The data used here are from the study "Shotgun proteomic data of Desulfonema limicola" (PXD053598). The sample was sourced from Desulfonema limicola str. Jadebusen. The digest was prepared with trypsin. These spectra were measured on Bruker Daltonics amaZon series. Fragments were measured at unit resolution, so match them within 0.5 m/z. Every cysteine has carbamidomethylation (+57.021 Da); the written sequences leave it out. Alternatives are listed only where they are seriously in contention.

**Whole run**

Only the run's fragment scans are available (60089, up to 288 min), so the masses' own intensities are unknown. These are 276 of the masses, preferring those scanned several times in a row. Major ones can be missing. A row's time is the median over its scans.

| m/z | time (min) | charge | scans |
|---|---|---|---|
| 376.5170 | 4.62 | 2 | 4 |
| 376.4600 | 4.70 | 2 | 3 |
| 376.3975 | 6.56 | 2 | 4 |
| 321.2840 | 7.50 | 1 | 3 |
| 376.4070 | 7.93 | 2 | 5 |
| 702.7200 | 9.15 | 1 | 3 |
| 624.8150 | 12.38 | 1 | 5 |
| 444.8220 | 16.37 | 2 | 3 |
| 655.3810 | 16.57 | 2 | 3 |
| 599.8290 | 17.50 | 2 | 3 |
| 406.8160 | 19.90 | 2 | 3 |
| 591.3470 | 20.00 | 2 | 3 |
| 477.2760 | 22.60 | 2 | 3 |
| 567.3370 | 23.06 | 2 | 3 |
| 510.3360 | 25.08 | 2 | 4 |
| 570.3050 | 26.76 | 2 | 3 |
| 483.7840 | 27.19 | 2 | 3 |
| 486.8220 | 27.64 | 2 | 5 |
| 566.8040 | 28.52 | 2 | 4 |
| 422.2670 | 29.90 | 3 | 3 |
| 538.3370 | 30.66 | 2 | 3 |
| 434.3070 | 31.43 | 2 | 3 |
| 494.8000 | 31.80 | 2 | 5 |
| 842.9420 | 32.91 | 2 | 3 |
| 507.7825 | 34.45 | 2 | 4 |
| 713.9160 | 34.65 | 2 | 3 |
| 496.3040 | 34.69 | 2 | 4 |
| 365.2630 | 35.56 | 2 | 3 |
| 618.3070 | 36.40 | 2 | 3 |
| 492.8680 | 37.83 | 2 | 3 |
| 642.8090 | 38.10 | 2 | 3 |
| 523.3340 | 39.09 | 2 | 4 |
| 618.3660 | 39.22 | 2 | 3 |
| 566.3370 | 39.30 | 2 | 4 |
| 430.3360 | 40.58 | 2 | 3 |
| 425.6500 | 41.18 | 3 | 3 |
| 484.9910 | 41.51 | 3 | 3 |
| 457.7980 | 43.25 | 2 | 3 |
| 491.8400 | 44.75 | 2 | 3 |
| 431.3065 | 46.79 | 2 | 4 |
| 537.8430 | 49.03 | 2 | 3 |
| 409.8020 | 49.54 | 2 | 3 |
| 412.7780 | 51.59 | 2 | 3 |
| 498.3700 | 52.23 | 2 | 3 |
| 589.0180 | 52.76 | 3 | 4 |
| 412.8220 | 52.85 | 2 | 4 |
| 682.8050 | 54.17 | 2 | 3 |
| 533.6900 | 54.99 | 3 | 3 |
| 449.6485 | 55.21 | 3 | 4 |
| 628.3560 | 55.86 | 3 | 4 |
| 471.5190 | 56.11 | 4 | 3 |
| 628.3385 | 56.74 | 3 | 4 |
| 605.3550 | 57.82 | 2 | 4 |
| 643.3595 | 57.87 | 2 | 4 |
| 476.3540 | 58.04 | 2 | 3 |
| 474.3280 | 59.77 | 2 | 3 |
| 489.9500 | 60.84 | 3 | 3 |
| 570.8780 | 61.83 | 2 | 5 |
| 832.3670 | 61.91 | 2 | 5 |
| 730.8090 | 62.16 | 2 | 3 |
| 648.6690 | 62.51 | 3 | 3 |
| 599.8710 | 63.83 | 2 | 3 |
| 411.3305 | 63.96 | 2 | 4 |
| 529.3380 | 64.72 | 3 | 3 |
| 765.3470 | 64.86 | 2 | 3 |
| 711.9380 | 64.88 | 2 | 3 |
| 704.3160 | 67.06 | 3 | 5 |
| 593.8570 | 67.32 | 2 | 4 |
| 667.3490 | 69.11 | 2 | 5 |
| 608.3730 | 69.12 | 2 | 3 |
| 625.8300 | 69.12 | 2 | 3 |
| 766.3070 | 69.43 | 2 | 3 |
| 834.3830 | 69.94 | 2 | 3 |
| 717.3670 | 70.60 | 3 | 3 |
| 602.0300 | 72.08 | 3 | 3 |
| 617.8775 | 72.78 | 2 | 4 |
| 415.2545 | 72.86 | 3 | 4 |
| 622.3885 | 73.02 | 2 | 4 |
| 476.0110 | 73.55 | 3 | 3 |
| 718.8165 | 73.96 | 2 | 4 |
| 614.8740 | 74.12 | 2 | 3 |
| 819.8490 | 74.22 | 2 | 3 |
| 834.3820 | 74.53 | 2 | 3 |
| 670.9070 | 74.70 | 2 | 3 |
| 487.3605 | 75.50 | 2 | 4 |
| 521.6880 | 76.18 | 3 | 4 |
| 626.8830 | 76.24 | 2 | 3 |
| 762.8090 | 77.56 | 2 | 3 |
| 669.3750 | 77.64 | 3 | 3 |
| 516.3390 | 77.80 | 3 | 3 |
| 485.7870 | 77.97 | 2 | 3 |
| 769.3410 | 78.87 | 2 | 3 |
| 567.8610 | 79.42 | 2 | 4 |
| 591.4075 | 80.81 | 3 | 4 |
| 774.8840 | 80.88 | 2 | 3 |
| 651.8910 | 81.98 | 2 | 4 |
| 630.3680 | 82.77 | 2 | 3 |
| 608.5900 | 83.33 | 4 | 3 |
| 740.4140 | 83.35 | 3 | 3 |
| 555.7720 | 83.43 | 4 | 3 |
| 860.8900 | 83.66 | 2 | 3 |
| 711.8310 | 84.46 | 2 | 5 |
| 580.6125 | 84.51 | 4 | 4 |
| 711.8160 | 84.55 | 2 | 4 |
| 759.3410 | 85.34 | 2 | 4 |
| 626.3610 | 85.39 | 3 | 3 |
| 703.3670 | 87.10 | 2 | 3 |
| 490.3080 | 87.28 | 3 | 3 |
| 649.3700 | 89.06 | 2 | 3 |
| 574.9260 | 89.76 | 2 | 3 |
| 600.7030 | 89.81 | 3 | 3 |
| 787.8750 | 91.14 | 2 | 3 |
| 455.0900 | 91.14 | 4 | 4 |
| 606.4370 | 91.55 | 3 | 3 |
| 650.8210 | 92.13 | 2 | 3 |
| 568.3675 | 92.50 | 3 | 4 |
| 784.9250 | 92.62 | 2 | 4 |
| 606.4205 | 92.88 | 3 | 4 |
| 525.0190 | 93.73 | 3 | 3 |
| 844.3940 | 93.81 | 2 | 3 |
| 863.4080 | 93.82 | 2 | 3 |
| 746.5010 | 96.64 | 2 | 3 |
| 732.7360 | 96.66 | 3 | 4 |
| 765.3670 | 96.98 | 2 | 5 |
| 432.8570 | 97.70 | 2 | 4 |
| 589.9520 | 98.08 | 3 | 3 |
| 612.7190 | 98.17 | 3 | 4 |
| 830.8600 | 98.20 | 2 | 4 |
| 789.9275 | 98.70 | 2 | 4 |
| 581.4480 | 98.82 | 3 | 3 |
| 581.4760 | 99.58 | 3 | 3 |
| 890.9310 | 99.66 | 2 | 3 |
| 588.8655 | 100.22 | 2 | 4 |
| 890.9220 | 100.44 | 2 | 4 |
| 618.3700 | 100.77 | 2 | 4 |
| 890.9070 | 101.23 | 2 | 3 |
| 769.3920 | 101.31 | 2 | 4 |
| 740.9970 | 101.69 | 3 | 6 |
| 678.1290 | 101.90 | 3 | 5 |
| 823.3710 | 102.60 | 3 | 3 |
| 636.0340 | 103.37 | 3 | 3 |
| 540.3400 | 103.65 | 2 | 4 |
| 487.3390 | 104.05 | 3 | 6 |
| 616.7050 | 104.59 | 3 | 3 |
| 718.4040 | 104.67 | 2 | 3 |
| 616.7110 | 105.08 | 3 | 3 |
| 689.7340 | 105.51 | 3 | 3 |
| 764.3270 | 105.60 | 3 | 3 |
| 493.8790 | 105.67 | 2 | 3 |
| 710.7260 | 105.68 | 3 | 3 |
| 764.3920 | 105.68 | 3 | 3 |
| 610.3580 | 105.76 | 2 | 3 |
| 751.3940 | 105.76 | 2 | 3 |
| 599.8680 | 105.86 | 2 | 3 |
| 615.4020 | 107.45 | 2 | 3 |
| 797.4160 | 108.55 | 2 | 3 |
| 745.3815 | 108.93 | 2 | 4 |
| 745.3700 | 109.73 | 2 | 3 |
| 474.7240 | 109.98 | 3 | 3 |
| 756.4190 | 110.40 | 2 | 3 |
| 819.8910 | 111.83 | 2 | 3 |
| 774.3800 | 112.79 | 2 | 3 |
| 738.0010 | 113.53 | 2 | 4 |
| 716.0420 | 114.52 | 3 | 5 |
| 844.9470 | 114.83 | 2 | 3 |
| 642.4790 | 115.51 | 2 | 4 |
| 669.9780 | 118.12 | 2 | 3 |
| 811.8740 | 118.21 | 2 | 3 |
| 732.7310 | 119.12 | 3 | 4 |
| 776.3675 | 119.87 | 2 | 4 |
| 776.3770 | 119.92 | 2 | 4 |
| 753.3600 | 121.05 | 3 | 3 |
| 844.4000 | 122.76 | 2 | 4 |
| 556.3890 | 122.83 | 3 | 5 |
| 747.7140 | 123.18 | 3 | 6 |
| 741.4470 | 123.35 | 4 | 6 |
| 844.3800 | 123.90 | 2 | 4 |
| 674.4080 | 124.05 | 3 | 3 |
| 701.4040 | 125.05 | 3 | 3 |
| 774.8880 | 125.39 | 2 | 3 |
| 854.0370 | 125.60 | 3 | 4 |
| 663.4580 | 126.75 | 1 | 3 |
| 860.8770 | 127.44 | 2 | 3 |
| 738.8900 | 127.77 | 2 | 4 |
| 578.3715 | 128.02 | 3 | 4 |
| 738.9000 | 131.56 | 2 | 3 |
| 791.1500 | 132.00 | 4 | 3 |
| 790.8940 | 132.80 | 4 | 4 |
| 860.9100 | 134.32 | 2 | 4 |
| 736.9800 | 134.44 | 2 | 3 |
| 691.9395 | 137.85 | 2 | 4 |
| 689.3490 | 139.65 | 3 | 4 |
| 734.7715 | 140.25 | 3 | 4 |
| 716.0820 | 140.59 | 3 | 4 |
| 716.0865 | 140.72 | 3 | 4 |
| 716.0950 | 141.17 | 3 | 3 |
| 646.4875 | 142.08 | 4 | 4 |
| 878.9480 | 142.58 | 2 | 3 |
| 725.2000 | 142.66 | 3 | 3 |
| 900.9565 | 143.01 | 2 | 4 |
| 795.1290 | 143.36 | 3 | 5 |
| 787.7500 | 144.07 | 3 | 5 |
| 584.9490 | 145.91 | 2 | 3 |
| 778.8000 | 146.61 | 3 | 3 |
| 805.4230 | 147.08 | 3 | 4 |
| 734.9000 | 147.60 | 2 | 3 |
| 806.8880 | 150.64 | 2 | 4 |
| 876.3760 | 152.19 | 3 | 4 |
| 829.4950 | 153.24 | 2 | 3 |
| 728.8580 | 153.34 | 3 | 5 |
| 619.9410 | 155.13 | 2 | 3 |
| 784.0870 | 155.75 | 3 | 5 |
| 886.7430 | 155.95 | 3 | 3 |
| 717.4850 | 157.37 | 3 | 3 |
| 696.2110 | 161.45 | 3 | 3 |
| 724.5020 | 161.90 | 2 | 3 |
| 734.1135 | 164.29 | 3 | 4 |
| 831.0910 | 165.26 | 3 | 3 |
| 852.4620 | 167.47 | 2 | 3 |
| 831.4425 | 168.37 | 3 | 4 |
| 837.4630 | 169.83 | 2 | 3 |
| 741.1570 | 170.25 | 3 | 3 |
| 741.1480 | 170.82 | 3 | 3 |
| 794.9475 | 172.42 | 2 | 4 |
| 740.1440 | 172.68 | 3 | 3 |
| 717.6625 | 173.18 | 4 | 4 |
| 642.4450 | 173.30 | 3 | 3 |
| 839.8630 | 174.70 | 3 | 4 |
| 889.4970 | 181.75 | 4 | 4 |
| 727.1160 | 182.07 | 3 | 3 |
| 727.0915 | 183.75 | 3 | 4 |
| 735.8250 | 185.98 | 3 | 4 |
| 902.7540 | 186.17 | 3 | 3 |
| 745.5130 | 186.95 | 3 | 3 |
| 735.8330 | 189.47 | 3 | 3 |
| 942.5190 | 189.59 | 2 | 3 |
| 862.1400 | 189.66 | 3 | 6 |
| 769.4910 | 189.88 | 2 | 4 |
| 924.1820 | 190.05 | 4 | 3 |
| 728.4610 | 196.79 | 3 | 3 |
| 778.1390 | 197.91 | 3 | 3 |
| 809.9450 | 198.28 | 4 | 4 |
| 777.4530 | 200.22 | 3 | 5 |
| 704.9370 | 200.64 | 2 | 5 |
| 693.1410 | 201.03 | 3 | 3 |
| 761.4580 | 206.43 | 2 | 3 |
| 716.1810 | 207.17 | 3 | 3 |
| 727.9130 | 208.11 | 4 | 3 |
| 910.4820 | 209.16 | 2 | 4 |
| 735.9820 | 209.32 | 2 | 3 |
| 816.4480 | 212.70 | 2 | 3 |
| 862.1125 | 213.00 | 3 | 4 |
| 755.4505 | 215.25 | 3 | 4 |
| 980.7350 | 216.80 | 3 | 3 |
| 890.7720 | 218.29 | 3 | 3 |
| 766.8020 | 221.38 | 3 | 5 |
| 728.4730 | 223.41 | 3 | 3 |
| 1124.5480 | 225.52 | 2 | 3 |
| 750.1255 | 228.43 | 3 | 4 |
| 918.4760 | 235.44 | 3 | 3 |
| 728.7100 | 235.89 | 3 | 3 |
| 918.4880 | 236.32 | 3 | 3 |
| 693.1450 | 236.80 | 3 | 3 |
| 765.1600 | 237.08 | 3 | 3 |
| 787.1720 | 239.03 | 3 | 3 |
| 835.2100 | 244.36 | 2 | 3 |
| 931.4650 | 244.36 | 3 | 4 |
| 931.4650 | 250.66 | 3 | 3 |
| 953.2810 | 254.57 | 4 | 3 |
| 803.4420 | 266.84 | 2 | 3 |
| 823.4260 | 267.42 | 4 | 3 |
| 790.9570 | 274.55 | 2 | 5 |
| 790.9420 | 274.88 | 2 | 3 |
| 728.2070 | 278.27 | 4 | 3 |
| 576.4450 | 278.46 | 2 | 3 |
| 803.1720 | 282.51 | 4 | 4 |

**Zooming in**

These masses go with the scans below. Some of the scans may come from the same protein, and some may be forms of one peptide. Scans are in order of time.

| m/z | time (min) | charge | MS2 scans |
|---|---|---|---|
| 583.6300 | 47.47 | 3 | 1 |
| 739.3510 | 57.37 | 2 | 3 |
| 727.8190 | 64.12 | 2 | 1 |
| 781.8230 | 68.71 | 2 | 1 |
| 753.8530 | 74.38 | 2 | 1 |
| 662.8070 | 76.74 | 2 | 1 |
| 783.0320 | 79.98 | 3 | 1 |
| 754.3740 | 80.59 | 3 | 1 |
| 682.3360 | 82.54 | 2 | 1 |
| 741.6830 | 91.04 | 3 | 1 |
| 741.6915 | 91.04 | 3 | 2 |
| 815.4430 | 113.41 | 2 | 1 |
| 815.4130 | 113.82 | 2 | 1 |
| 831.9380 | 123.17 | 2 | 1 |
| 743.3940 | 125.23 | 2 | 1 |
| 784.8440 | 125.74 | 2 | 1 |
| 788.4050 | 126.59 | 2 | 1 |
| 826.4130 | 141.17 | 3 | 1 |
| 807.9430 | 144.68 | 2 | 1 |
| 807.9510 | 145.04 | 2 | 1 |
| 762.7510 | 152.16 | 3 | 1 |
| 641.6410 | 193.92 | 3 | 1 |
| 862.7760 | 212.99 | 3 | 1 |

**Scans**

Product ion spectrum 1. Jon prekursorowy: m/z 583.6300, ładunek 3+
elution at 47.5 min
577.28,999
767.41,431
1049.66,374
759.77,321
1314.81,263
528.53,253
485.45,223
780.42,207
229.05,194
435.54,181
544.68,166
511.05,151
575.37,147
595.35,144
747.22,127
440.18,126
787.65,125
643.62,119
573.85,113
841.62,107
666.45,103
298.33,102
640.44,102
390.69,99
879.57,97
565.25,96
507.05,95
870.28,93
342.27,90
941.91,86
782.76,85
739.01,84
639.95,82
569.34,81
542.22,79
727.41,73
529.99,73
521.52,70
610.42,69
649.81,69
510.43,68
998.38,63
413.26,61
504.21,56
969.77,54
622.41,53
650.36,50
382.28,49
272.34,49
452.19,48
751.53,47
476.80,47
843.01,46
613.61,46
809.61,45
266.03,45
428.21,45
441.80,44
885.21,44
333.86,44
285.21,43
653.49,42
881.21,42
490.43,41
Ranking:
1) KAEGQQDIVNACPYR - 90%
From: 4Fe-4S ferredoxin iron-sulfur binding domain-containing protein (dnl_23890, A0A975B7G9)
Annotated peaks:
298.33  y4 2+
333.86  y5 2+
435.54  y3
440.18  y7 2+
485.45  b9 2+
595.35  y4
666.45  y5
780.42  y6
879.57  y7
969.77  b9
1314.81  b12

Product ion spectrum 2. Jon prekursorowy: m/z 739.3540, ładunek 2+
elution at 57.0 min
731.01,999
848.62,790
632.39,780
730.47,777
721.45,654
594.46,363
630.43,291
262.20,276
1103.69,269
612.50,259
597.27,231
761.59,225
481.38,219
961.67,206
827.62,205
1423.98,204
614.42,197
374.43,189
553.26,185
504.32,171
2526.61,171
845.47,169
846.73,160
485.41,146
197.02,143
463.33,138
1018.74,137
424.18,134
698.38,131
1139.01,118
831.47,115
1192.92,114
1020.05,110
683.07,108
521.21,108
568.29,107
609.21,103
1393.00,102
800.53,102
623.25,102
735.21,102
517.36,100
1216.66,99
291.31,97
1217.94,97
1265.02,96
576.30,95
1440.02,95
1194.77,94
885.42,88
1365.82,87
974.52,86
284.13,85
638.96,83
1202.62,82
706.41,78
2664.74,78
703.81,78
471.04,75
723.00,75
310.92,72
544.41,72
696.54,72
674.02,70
Ranking:
1) ITASSGLSQEEIDK - 99%
From: Chaperone protein DnaK (dnaK, A0A975GEU7)
Annotated peaks:
262.20  y2
481.38  y8 2+
504.32  y4
517.36  b6
544.41  y10-H2O 2+
553.26  y10 2+
597.27  y11 2+
612.50  b7-H2O
630.43  b7
632.39  y12 2+
674.02  y13-H2O 2+
683.07  y13 2+
730.47  p-H2O 2+
761.59  y6
827.62  b9-H2O
831.47  y7-NH3
845.47  b9
848.62  y7
961.67  y8
974.52  b10
1018.74  y9
1103.69  b11
1192.92  y11
1216.66  b12

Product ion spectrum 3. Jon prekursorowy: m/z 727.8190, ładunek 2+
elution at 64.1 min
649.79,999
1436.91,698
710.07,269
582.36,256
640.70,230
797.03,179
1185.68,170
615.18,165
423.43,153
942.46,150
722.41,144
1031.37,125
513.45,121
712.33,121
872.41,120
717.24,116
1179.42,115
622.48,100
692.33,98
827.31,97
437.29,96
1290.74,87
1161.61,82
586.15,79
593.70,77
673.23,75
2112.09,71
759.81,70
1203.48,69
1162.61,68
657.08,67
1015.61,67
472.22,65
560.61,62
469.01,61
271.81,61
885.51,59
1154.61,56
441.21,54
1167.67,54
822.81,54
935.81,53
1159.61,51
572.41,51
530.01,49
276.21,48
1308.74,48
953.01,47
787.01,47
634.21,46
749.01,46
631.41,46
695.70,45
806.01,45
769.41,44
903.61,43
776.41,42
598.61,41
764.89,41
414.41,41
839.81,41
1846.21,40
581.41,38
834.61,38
Ranking:
1) GVLENDDECFEK - 98%
From: Phospholipase domain-containing protein (dnl_60950, A0A975GJG0)
Annotated peaks:
276.21  y2
414.41  y6 2+
423.43  y3
513.45  b5
649.79  y10 2+
712.33  y5
827.31  y6
872.41  b8
942.46  y7
1015.61  b9-NH3
1161.61  b10-H2O
1167.67  y9-H2O
1179.42  b10
1185.68  y9
1290.74  b11-H2O
1308.74  b11

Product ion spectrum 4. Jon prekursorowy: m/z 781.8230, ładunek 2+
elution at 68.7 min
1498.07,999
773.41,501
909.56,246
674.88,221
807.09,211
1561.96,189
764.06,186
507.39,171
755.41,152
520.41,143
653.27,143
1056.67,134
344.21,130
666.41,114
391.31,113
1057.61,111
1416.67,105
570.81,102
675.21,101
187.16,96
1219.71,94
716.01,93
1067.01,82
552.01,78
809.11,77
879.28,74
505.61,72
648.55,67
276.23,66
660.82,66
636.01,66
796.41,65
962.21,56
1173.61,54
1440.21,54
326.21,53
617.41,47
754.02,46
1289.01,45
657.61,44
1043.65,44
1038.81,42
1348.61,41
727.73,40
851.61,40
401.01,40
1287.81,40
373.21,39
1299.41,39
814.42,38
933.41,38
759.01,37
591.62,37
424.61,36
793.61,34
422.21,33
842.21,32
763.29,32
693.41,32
Ranking:
1) TIEYFCTQEDEK - 99%
From: Serine protein kinase (prkA, A0A975B6K1)
Annotated peaks:
187.16  a2
276.23  y2
326.21  b3-H2O
344.21  b3
391.31  y3
507.39  b4
520.41  y4
648.55  y5
674.88  y10 2+
796.41  b6-H2O
814.42  b6
909.56  y7
1043.65  b8
1056.67  y8
1057.61  y8 iso1
1219.71  y9
1287.81  b10
1348.61  y10
1416.67  b11

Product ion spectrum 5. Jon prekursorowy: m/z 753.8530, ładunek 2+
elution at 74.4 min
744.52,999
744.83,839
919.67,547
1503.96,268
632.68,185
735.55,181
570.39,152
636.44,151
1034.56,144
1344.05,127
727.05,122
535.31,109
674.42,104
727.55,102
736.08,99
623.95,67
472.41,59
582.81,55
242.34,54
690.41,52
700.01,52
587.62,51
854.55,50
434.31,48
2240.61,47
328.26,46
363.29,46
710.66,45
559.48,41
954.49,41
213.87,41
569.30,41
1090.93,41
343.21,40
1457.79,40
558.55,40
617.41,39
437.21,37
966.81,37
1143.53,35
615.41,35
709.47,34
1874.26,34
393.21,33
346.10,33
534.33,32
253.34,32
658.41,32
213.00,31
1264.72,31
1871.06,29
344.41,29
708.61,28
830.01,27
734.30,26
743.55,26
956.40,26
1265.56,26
Ranking:
1) QLTEDPWTTASEK picked at isotope +1 - 99%
From: Small ribosomal subunit protein bS1 (rpsA1, A0A975B6P7)
Annotated peaks:
242.34  b2
343.21  b3
363.29  y3
434.31  y4
472.41  b4
535.31  y5
559.48  a5
569.30  b5-H2O
570.39  b5-NH3
587.62  b5
623.95  y11-H2O 2+
632.68  y11 2+
636.44  y6
744.52  p-H2O 2+
919.67  y8
954.49  b8-NH3
1034.56  y9
1143.53  b10
1264.72  y11
1265.56  y11 iso1

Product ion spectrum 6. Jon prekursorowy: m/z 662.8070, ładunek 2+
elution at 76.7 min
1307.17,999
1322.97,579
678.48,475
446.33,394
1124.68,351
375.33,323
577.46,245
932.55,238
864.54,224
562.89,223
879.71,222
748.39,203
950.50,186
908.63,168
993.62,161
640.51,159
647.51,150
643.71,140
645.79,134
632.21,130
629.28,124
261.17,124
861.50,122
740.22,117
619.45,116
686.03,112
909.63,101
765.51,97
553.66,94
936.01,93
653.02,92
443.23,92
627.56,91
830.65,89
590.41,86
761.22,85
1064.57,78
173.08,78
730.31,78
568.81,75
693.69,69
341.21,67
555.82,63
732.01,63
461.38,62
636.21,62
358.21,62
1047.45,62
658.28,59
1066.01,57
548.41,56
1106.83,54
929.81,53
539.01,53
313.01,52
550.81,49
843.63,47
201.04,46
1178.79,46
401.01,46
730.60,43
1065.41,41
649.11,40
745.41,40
Ranking:
1) TVMEWTMANNK - 99%
From: ABC transporter, substrate-binding protein (dnl_08160, A0A975B4F6)
Annotated peaks:
261.17  y2
375.33  y3
443.23  b4-H2O
446.33  y4
461.38  b4
562.89  y9 2+
577.46  y5
619.45  a5
647.51  b5
678.48  y6
730.60  b6-H2O
748.39  b6
861.50  b7-H2O
864.54  y7
932.55  b8-H2O
950.50  b8
993.62  y8
1064.57  b9
1065.41  b9 iso1
1124.68  y9
1178.79  b10

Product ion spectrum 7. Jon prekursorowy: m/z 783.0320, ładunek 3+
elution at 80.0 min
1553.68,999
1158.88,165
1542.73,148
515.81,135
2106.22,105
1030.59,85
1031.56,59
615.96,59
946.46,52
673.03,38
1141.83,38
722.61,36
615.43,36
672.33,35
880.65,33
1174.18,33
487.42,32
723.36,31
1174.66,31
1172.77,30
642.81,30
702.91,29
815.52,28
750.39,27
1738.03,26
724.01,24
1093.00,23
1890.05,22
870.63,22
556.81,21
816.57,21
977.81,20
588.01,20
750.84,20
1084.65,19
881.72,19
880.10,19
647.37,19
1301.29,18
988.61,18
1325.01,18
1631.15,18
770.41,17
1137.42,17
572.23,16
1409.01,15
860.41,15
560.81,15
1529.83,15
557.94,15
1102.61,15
Ranking:
1) QLSEMESVTLAKPEASGETPDK - 90%
From: Pyruvate:ferredoxin oxidoreductase (por, A0A975B863)
Annotated peaks:
515.81  y10 2+
615.43  y12 2+
672.33  y13 2+
702.91  y20 3+
722.61  y14 2+
815.52  y16 2+
1030.59  y10
1031.56  y10 iso1
1158.88  y11
1172.77  b11-NH3
1542.73  y15
1890.05  y18
2106.22  y20

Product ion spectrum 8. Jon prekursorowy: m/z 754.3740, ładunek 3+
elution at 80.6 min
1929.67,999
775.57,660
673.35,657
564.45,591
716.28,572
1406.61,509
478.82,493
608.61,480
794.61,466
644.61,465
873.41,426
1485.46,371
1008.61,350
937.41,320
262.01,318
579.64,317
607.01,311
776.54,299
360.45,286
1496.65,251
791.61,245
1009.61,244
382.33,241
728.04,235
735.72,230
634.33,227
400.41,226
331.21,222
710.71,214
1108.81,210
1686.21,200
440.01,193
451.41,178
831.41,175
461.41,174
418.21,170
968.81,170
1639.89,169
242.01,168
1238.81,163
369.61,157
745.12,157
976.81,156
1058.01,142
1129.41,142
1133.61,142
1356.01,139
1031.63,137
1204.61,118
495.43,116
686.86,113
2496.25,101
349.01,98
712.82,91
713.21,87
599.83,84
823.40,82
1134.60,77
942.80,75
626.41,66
Ranking:
1) DQSPFVTDKDGN[Deamidated]PMEKNPLK - 40%
2) DQSPFVTDKDGNPMEKN[Deamidated]PLK - 5%
3) DQSPFVTDKDGNPMEKNPLK picked at isotope +1 - 5%
Deamidation and a 13C precursor both add about 1 Da.
From: Extracellular solute-binding protein, family 5 (dnl_52970, A0A975BCM1), if the peptide is right
Annotated peaks (first sequence):
331.21  b3
478.82  y8 2+
564.45  y10 2+
644.61  y17 3+ or b12-H2O 2+
673.35  y18 3+
716.28  y19 3+
775.57  b7
776.54  b7 iso1
794.61  y14 2+
873.41  b8-NH3
1058.01  b19 2+
1133.61  b10
1134.60  b10 iso1

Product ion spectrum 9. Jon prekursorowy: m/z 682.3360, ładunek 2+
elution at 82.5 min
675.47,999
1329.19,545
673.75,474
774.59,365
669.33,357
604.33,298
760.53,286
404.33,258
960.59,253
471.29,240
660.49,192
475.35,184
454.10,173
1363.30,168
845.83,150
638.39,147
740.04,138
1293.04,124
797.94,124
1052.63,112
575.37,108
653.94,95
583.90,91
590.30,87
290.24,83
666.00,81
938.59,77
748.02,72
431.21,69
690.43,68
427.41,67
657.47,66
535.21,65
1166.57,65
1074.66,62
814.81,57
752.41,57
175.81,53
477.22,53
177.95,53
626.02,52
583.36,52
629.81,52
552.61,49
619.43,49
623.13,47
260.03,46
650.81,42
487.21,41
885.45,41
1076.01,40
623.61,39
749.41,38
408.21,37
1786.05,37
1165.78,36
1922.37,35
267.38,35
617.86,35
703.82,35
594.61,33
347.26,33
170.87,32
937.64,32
Ranking:
1) VVLDYVAEANDR - 99%
From: Serine protein kinase (prkA, A0A975B6K1)
Annotated peaks:
290.24  y2
404.33  y3
427.41  b4
475.35  y4
583.36  y10 2+
590.30  b5
604.33  y5
657.47  y6-H2O
673.75  p-H2O 2+
675.47  y6
760.53  b7
774.59  y7
937.64  y8
960.59  b9
1052.63  y9
1074.66  b10
1165.78  y10

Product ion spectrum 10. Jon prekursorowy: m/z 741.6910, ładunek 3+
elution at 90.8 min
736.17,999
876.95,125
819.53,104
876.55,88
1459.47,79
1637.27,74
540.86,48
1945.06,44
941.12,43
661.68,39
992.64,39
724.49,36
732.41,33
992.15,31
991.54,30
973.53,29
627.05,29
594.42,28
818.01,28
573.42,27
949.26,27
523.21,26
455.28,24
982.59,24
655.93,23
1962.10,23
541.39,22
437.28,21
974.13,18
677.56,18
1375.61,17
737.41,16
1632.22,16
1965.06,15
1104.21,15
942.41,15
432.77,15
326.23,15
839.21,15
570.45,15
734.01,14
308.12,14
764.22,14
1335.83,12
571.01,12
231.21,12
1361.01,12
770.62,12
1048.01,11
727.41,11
Ranking:
1) QLTEDPWTTASEKYPVDSR - 99%
From: Small ribosomal subunit protein bS1 (rpsA1, A0A975B6P7)
Annotated peaks:
455.28  b4-NH3
540.86  y9 2+
573.42  y5
627.05  y11 2+
661.68  y17 3+
876.55  y15 2+
941.12  y16 2+
982.59  y17-H2O 2+
991.54  y17 2+
1945.06  b17-NH3
1962.10  b17

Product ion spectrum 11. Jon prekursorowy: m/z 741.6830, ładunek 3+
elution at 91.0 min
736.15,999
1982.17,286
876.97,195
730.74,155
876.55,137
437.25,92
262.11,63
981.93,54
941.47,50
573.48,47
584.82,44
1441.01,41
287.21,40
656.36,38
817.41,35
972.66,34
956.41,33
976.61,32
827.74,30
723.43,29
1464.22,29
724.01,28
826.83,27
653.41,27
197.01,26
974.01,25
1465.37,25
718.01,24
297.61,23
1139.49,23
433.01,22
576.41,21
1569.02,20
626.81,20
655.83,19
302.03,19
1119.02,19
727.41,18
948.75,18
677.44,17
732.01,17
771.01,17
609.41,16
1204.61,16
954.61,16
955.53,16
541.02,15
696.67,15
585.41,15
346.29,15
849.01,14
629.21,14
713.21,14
Ranking:
1) QLTEDPWTTASEKYPVDSR - 99%
From: Small ribosomal subunit protein bS1 (rpsA1, A0A975B6P7)
Annotated peaks:
262.11  y2
287.21  y5 2+
433.01  y7 2+
573.48  y5
576.41  y10 2+
584.82  y15 3+
656.36  a6
876.55  y15 2+
972.66  b17-H2O 2+
976.61  y8-NH3
981.93  b17 2+
1982.17  y17

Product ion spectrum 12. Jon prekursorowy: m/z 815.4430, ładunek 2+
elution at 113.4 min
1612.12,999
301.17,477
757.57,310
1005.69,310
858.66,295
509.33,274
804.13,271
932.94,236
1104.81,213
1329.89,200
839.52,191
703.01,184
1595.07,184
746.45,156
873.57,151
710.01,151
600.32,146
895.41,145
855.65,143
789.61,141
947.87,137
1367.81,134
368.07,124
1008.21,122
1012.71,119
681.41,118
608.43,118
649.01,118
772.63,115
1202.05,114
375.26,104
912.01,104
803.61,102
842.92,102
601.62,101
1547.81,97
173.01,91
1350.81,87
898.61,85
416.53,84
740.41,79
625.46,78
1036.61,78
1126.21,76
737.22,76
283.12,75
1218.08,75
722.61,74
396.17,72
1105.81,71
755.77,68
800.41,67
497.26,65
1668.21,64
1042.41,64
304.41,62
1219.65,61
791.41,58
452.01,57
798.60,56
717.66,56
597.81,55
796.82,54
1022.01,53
Ranking:
1) QGINIVFTGVNADPGK - 99%
From: ABC transporter, substrate-binding protein (dnl_08160, A0A975B4F6)
Annotated peaks:
301.17  y3
396.17  b4-NH3
416.53  y4
509.33  b5-NH3
601.62  y6
608.43  b6-NH3
625.46  b6
740.41  y8-NH3
755.77  b7-NH3
757.57  y8
772.63  b7
855.65  b8-H2O
858.66  y9
873.57  b8
1005.69  y10
1012.71  b10-NH3
1104.81  y11
1105.81  y11 iso1
1329.89  b13

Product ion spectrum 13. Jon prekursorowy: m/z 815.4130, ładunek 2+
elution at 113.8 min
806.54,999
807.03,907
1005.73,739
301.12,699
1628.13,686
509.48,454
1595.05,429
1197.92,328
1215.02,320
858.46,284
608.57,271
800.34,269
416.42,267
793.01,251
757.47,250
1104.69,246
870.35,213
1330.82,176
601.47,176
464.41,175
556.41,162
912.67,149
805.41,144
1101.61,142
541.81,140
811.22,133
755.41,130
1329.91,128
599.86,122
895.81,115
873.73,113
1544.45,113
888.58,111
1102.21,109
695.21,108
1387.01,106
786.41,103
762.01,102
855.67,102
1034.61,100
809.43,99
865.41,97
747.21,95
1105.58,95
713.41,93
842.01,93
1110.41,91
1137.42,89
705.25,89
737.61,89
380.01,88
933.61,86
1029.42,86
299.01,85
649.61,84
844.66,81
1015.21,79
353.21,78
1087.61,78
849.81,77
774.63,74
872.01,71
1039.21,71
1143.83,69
Same precursor as scan 12 and at about the same time. Shared peaks include scan 12's b13, y3, y4, y6, y8, y9, y10 and y11.
Ranking:
1) QGINIVFTGVNADPGK - 99%
From: ABC transporter, substrate-binding protein (dnl_08160, A0A975B4F6)
Annotated peaks:
301.12  y3
416.42  y4
509.48  b5-NH3
601.47  y6
608.57  b6-NH3
755.41  b7-NH3
757.47  y8
806.54  p-H2O 2+
855.67  b8-H2O
858.46  y9
873.73  b8
912.67  b9-H2O
1005.73  y10
1087.61  y11-NH3
1104.69  y11
1105.58  y11 iso1
1143.83  b11
1215.02  b12
1329.91  b13

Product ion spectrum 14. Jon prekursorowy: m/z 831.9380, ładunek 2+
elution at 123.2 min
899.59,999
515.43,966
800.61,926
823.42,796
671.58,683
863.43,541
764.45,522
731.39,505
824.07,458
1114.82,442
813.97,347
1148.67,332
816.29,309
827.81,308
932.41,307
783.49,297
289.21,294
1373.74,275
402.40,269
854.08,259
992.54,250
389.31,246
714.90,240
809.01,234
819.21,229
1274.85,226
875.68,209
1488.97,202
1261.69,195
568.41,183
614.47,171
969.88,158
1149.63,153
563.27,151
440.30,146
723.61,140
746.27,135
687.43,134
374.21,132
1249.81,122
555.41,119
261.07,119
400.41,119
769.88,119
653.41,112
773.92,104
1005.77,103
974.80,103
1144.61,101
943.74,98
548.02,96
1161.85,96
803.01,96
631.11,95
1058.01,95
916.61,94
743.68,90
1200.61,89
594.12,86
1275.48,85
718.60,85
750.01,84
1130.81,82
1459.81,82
Ranking:
1) AYDEDGIVEGVILNR - 99%
From: Small ribosomal subunit protein bS1 (rpsA1, A0A975B6P7)
Annotated peaks:
289.21  y2
402.40  y3
515.43  y4
614.47  y5
671.58  y6
714.90  y13 2+
764.45  b7
800.61  y7
863.43  b8
899.59  y8
992.54  b9
1148.67  b11
1149.63  b11 iso1
1261.69  b12
1488.97  b14

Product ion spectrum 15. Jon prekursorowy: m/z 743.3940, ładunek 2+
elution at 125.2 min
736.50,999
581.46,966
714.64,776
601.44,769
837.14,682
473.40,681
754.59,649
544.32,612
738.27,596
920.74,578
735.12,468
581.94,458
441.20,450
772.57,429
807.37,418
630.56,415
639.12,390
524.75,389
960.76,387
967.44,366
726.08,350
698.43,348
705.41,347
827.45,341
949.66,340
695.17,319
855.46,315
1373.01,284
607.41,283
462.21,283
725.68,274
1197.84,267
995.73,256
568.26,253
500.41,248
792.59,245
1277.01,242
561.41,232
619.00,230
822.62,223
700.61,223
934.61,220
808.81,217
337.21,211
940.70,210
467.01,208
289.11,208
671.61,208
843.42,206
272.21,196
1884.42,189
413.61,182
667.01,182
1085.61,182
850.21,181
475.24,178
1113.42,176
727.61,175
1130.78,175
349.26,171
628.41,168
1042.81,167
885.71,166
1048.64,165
Ranking:
1) SDIAGAGSLIGALANR - 90%
From: Serine protein kinase (prkA, A0A975B6K1)
Annotated peaks:
272.21  y2-NH3
289.11  y2
473.40  y4
544.32  y5
601.44  y6
714.64  y7
772.57  b9
827.45  y8
885.71  b10
995.73  b12-H2O
1042.81  y11
1197.84  b14

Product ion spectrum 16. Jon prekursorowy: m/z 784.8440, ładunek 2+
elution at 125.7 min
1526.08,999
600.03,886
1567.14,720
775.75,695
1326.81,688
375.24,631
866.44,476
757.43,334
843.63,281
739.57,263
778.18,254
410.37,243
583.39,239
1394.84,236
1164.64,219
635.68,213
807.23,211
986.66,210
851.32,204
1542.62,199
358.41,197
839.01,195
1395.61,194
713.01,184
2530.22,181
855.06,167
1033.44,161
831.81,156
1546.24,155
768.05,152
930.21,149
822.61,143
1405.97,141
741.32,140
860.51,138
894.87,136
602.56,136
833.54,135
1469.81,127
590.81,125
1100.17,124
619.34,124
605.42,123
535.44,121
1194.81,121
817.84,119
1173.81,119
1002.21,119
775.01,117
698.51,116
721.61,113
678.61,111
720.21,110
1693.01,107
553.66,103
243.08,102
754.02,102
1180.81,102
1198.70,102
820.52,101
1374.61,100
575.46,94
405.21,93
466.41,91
Ranking:
1) [Gln->pyro-Glu]-QMQPDPWQTVAER - 35%
From: Small ribosomal subunit protein bS1 (rpsA1, A0A975B6P7), if the peptide is right
Annotated peaks:
243.08  b2
375.24  y3
575.46  y5
583.39  b5
600.03  y10 2+
775.75  p-H2O 2+
866.44  b7
986.66  y8
1180.81  y10-H2O
1194.81  b10
1198.70  y10
1326.81  y11
1394.84  b12

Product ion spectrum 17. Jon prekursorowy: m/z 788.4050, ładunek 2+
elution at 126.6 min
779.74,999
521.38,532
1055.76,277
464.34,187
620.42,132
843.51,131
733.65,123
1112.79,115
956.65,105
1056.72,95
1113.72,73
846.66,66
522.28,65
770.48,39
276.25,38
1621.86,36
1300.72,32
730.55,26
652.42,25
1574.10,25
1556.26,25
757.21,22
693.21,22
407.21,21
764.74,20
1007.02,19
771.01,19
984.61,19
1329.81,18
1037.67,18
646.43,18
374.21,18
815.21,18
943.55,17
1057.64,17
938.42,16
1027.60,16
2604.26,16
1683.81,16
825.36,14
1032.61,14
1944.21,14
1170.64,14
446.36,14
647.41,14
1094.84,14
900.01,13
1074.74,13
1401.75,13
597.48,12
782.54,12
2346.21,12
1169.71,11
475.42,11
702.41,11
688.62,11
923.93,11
Ranking:
1) ASDIDEVILVGGMTR - 99%
From: Chaperone protein DnaK (dnaK, A0A975GEU7)
Annotated peaks:
276.25  y2
407.21  y3
464.34  y4
521.38  y5
522.28  y5 iso1
620.42  y6
730.55  b7
733.65  y7
779.74  p-H2O 2+
843.51  b8
846.66  y8
956.65  b9
1037.67  b10-H2O
1055.76  b10
1112.79  b11
1113.72  b11 iso1
1169.71  b12
1300.72  b13

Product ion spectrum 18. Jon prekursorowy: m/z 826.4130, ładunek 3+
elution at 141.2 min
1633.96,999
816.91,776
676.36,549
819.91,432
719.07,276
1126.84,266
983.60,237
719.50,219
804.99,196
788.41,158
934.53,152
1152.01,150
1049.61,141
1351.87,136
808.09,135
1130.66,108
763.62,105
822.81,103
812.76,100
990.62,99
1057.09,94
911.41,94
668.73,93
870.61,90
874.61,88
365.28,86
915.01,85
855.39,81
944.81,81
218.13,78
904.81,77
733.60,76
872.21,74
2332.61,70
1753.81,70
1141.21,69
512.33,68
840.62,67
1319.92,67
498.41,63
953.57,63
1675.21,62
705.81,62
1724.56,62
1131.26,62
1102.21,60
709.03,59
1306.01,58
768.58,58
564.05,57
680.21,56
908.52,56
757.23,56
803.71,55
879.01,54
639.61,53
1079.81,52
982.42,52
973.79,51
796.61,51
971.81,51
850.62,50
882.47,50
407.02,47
Ranking:
1) VAEFKPDIIIPADDNAQQFFAK - 90%
From: ABC transporter, substrate-binding protein (dnl_08160, A0A975B4F6)
Annotated peaks:
218.13  y2
365.28  y3
512.33  y4
564.05  b10 2+
676.36  y12 2+
705.81  b13 2+
768.58  y6
819.91  b15 2+
855.39  b16 2+
882.47  b8-H2O
953.57  y8
983.60  b18 2+
1057.09  b19 2+
1126.84  b10
1130.66  b20 2+
1351.87  y12

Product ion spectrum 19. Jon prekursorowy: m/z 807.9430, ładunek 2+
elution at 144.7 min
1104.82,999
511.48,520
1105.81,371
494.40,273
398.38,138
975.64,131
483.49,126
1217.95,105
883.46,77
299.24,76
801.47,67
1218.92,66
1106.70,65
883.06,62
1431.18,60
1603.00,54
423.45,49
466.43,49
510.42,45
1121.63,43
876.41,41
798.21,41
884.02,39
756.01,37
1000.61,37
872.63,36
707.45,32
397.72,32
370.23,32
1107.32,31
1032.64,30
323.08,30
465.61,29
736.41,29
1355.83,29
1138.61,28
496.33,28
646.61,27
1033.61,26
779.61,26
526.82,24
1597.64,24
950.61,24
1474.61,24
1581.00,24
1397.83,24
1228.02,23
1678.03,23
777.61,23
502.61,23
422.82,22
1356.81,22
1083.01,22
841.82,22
Ranking:
1) LANVIPVEDAVAYLK - 99%
From: Pyruvate:ferredoxin oxidoreductase (por, A0A975B863)
Annotated peaks:
299.24  b3
398.38  b4
423.45  y3
483.49  a5
494.40  y4 or b5-NH3
511.48  b5
646.61  y6-H2O
707.45  b7
779.61  y7
1104.82  y10
1105.81  y10 iso1
1121.63  b11
1217.95  y11
1218.92  y11 iso1
1355.83  b13
1356.81  b13 iso1

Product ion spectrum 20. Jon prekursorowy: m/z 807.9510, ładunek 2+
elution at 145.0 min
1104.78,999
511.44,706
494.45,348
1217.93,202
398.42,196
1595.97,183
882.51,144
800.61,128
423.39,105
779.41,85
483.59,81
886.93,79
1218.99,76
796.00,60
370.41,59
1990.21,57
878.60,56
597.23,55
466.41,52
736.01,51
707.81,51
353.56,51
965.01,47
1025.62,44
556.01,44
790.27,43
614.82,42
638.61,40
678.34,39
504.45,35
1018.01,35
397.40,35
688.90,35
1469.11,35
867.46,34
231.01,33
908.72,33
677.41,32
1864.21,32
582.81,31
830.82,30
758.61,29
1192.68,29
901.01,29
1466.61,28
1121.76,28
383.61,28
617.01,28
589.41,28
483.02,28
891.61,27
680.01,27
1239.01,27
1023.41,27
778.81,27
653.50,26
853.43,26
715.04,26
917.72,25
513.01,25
The same precursor as scan 19 and at about the same time. Shared peaks include that scan's b4, b5, b11, y3, y7, y10 and y11.
Ranking:
1) LANVIPVEDAVAYLK - 99%
From: Pyruvate:ferredoxin oxidoreductase (por, A0A975B863)
Annotated peaks:
370.41  a4
398.42  b4
423.39  y3
483.59  a5
494.45  y4
504.45  y9 2+
511.44  b5
779.41  y7
891.61  y8-NH3
908.72  y8
1104.78  y10
1121.76  b11
1192.68  b12
1217.93  y11
1218.99  y11 iso1

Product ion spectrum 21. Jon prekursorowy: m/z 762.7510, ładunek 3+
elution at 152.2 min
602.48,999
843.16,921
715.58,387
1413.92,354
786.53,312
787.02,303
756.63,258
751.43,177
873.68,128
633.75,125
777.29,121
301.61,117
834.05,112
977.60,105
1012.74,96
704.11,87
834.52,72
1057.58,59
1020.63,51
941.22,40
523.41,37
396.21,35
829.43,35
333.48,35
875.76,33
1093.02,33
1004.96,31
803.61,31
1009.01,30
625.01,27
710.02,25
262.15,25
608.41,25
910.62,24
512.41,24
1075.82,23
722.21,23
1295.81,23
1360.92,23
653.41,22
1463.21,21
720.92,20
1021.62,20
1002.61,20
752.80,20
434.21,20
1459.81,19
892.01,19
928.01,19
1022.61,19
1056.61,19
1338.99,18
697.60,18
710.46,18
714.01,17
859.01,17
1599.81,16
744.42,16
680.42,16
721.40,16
Ranking:
1) LYRPFSPEYLFSAIPATASR - 90%
From: Pyruvate:ferredoxin oxidoreductase (por, A0A975B863)
Annotated peaks:
262.15  y2
301.61  y6 2+
333.48  y3
512.41  b4-H2O
602.48  y6
625.01  b10-H2O 2+
633.75  b10 2+
715.58  y7
786.53  y8
834.05  b14-H2O 2+
843.16  b14 2+
873.68  y9
977.60  b17 2+
1002.61  y10-H2O
1020.63  y10
1021.62  y10 iso1
1413.92  b11

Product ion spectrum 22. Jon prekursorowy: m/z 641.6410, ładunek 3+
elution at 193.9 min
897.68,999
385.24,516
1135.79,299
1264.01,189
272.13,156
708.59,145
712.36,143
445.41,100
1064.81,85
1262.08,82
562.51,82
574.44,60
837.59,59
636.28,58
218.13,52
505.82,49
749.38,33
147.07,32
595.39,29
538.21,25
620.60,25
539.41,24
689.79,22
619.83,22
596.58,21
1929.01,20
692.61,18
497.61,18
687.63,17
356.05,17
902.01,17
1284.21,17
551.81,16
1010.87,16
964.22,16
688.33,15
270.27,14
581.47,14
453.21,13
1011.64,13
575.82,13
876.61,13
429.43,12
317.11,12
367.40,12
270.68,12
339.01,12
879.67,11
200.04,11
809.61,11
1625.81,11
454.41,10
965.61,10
Ranking: no reliable match

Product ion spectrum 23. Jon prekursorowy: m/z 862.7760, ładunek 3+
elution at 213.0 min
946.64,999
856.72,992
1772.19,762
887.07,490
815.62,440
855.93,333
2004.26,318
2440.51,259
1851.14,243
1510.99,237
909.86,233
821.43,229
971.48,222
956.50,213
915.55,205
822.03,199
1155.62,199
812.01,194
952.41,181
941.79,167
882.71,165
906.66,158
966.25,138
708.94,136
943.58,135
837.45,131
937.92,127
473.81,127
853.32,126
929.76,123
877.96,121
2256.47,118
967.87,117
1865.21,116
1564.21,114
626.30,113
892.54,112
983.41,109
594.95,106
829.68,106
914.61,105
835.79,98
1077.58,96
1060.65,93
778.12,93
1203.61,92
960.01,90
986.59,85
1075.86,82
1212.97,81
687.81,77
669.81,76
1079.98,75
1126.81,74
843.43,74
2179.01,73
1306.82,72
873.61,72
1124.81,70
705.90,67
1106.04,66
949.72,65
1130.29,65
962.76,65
Ranking:
1) SKLESLVADLLDNLEMPCQVALK - 90%
From: Chaperone protein DnaK (dnaK, A0A975GEU7)
Annotated peaks:
473.81  y8 2+
594.95  y10 2+
812.01  b15-H2O 2+
815.62  y7
821.43  b15 2+
856.72  p-H2O 3+
906.66  y16-H2O 2+
915.55  y16 2+
943.58  b9
946.64  y8
1075.86  y9
1772.19  b16
1851.14  b17-H2O
2256.47  b20
2440.51  b22

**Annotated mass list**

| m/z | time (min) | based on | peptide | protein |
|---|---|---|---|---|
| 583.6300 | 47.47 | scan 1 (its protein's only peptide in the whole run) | KAEGQQDIVNACPYR | 4Fe-4S ferredoxin iron-sulfur binding domain-containing protein (A0A975B7G9) (rests on one peptide) |
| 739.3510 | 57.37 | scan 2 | ITASSGLSQEEIDK | dnaK |
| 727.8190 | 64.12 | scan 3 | GVLENDDECFEK | Phospholipase domain-containing protein (A0A975GJG0) |
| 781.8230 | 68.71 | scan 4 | TIEYFCTQEDEK | prkA |
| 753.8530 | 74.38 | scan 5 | QLTEDPWTTASEK picked at isotope +1 | rpsA1 |
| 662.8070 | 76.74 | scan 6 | TVMEWTMANNK | ABC transporter, substrate-binding protein (A0A975B4F6) |
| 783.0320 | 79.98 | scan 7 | QLSEMESVTLAKPEASGETPDK | por |
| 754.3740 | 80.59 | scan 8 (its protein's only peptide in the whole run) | DQSPFVTDKDGN[Deamidated]PMEKNPLK (only a guess) | Extracellular solute-binding protein, family 5 (A0A975BCM1), if the peptide is right (rests on one peptide) |
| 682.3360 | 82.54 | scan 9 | VVLDYVAEANDR | prkA |
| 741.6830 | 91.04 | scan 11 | QLTEDPWTTASEKYPVDSR | rpsA1 |
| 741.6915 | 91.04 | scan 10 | QLTEDPWTTASEKYPVDSR | rpsA1 |
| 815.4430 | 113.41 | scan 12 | QGINIVFTGVNADPGK | ABC transporter, substrate-binding protein (A0A975B4F6) |
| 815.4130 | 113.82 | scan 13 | QGINIVFTGVNADPGK | ABC transporter, substrate-binding protein (A0A975B4F6) |
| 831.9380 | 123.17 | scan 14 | AYDEDGIVEGVILNR | rpsA1 |
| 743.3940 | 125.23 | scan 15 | SDIAGAGSLIGALANR | prkA |
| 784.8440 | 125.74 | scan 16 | [Gln->pyro-Glu]-QMQPDPWQTVAER (only a guess) | rpsA1, if the peptide is right |
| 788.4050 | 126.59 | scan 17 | ASDIDEVILVGGMTR | dnaK |
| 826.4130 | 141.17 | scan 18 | VAEFKPDIIIPADDNAQQFFAK | ABC transporter, substrate-binding protein (A0A975B4F6) |
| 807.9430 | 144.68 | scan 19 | LANVIPVEDAVAYLK | por |
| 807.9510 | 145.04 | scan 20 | LANVIPVEDAVAYLK | por |
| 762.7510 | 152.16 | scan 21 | LYRPFSPEYLFSAIPATASR | por |
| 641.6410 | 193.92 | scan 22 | not assigned | - |
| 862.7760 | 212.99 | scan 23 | SKLESLVADLLDNLEMPCQVALK | dnaK |

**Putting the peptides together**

- Scans 2, 17 and 23: 3 peptides of Chaperone protein DnaK (dnaK, A0A975GEU7). These scans cover residues 298-320, 326-340 and 496-509 of its 641 residues.
- Scans 4, 9 and 15: 3 peptides of Serine protein kinase (prkA, A0A975B6K1). These scans cover residues 486-497, 630-645 and 675-686 of its 686 residues.
- Scans 5, 10, 11 and 14: 3 peptides of Small ribosomal subunit protein bS1 (rpsA1, A0A975B6P7). These scans cover residues 135-149 and 294-312 of its 595 residues. Scan 16 may belong here too.
- Scans 6, 12, 13 and 18: 3 peptides of ABC transporter, substrate-binding protein (dnl_08160, A0A975B4F6). These scans cover residues 85-106, 112-127 and 234-244 of its 328 residues.
- Scans 7, 19, 20 and 21: 3 peptides of Pyruvate:ferredoxin oxidoreductase (por, A0A975B863). These scans cover residues 304-323, 568-582 and 1165-1186 of its 1186 residues.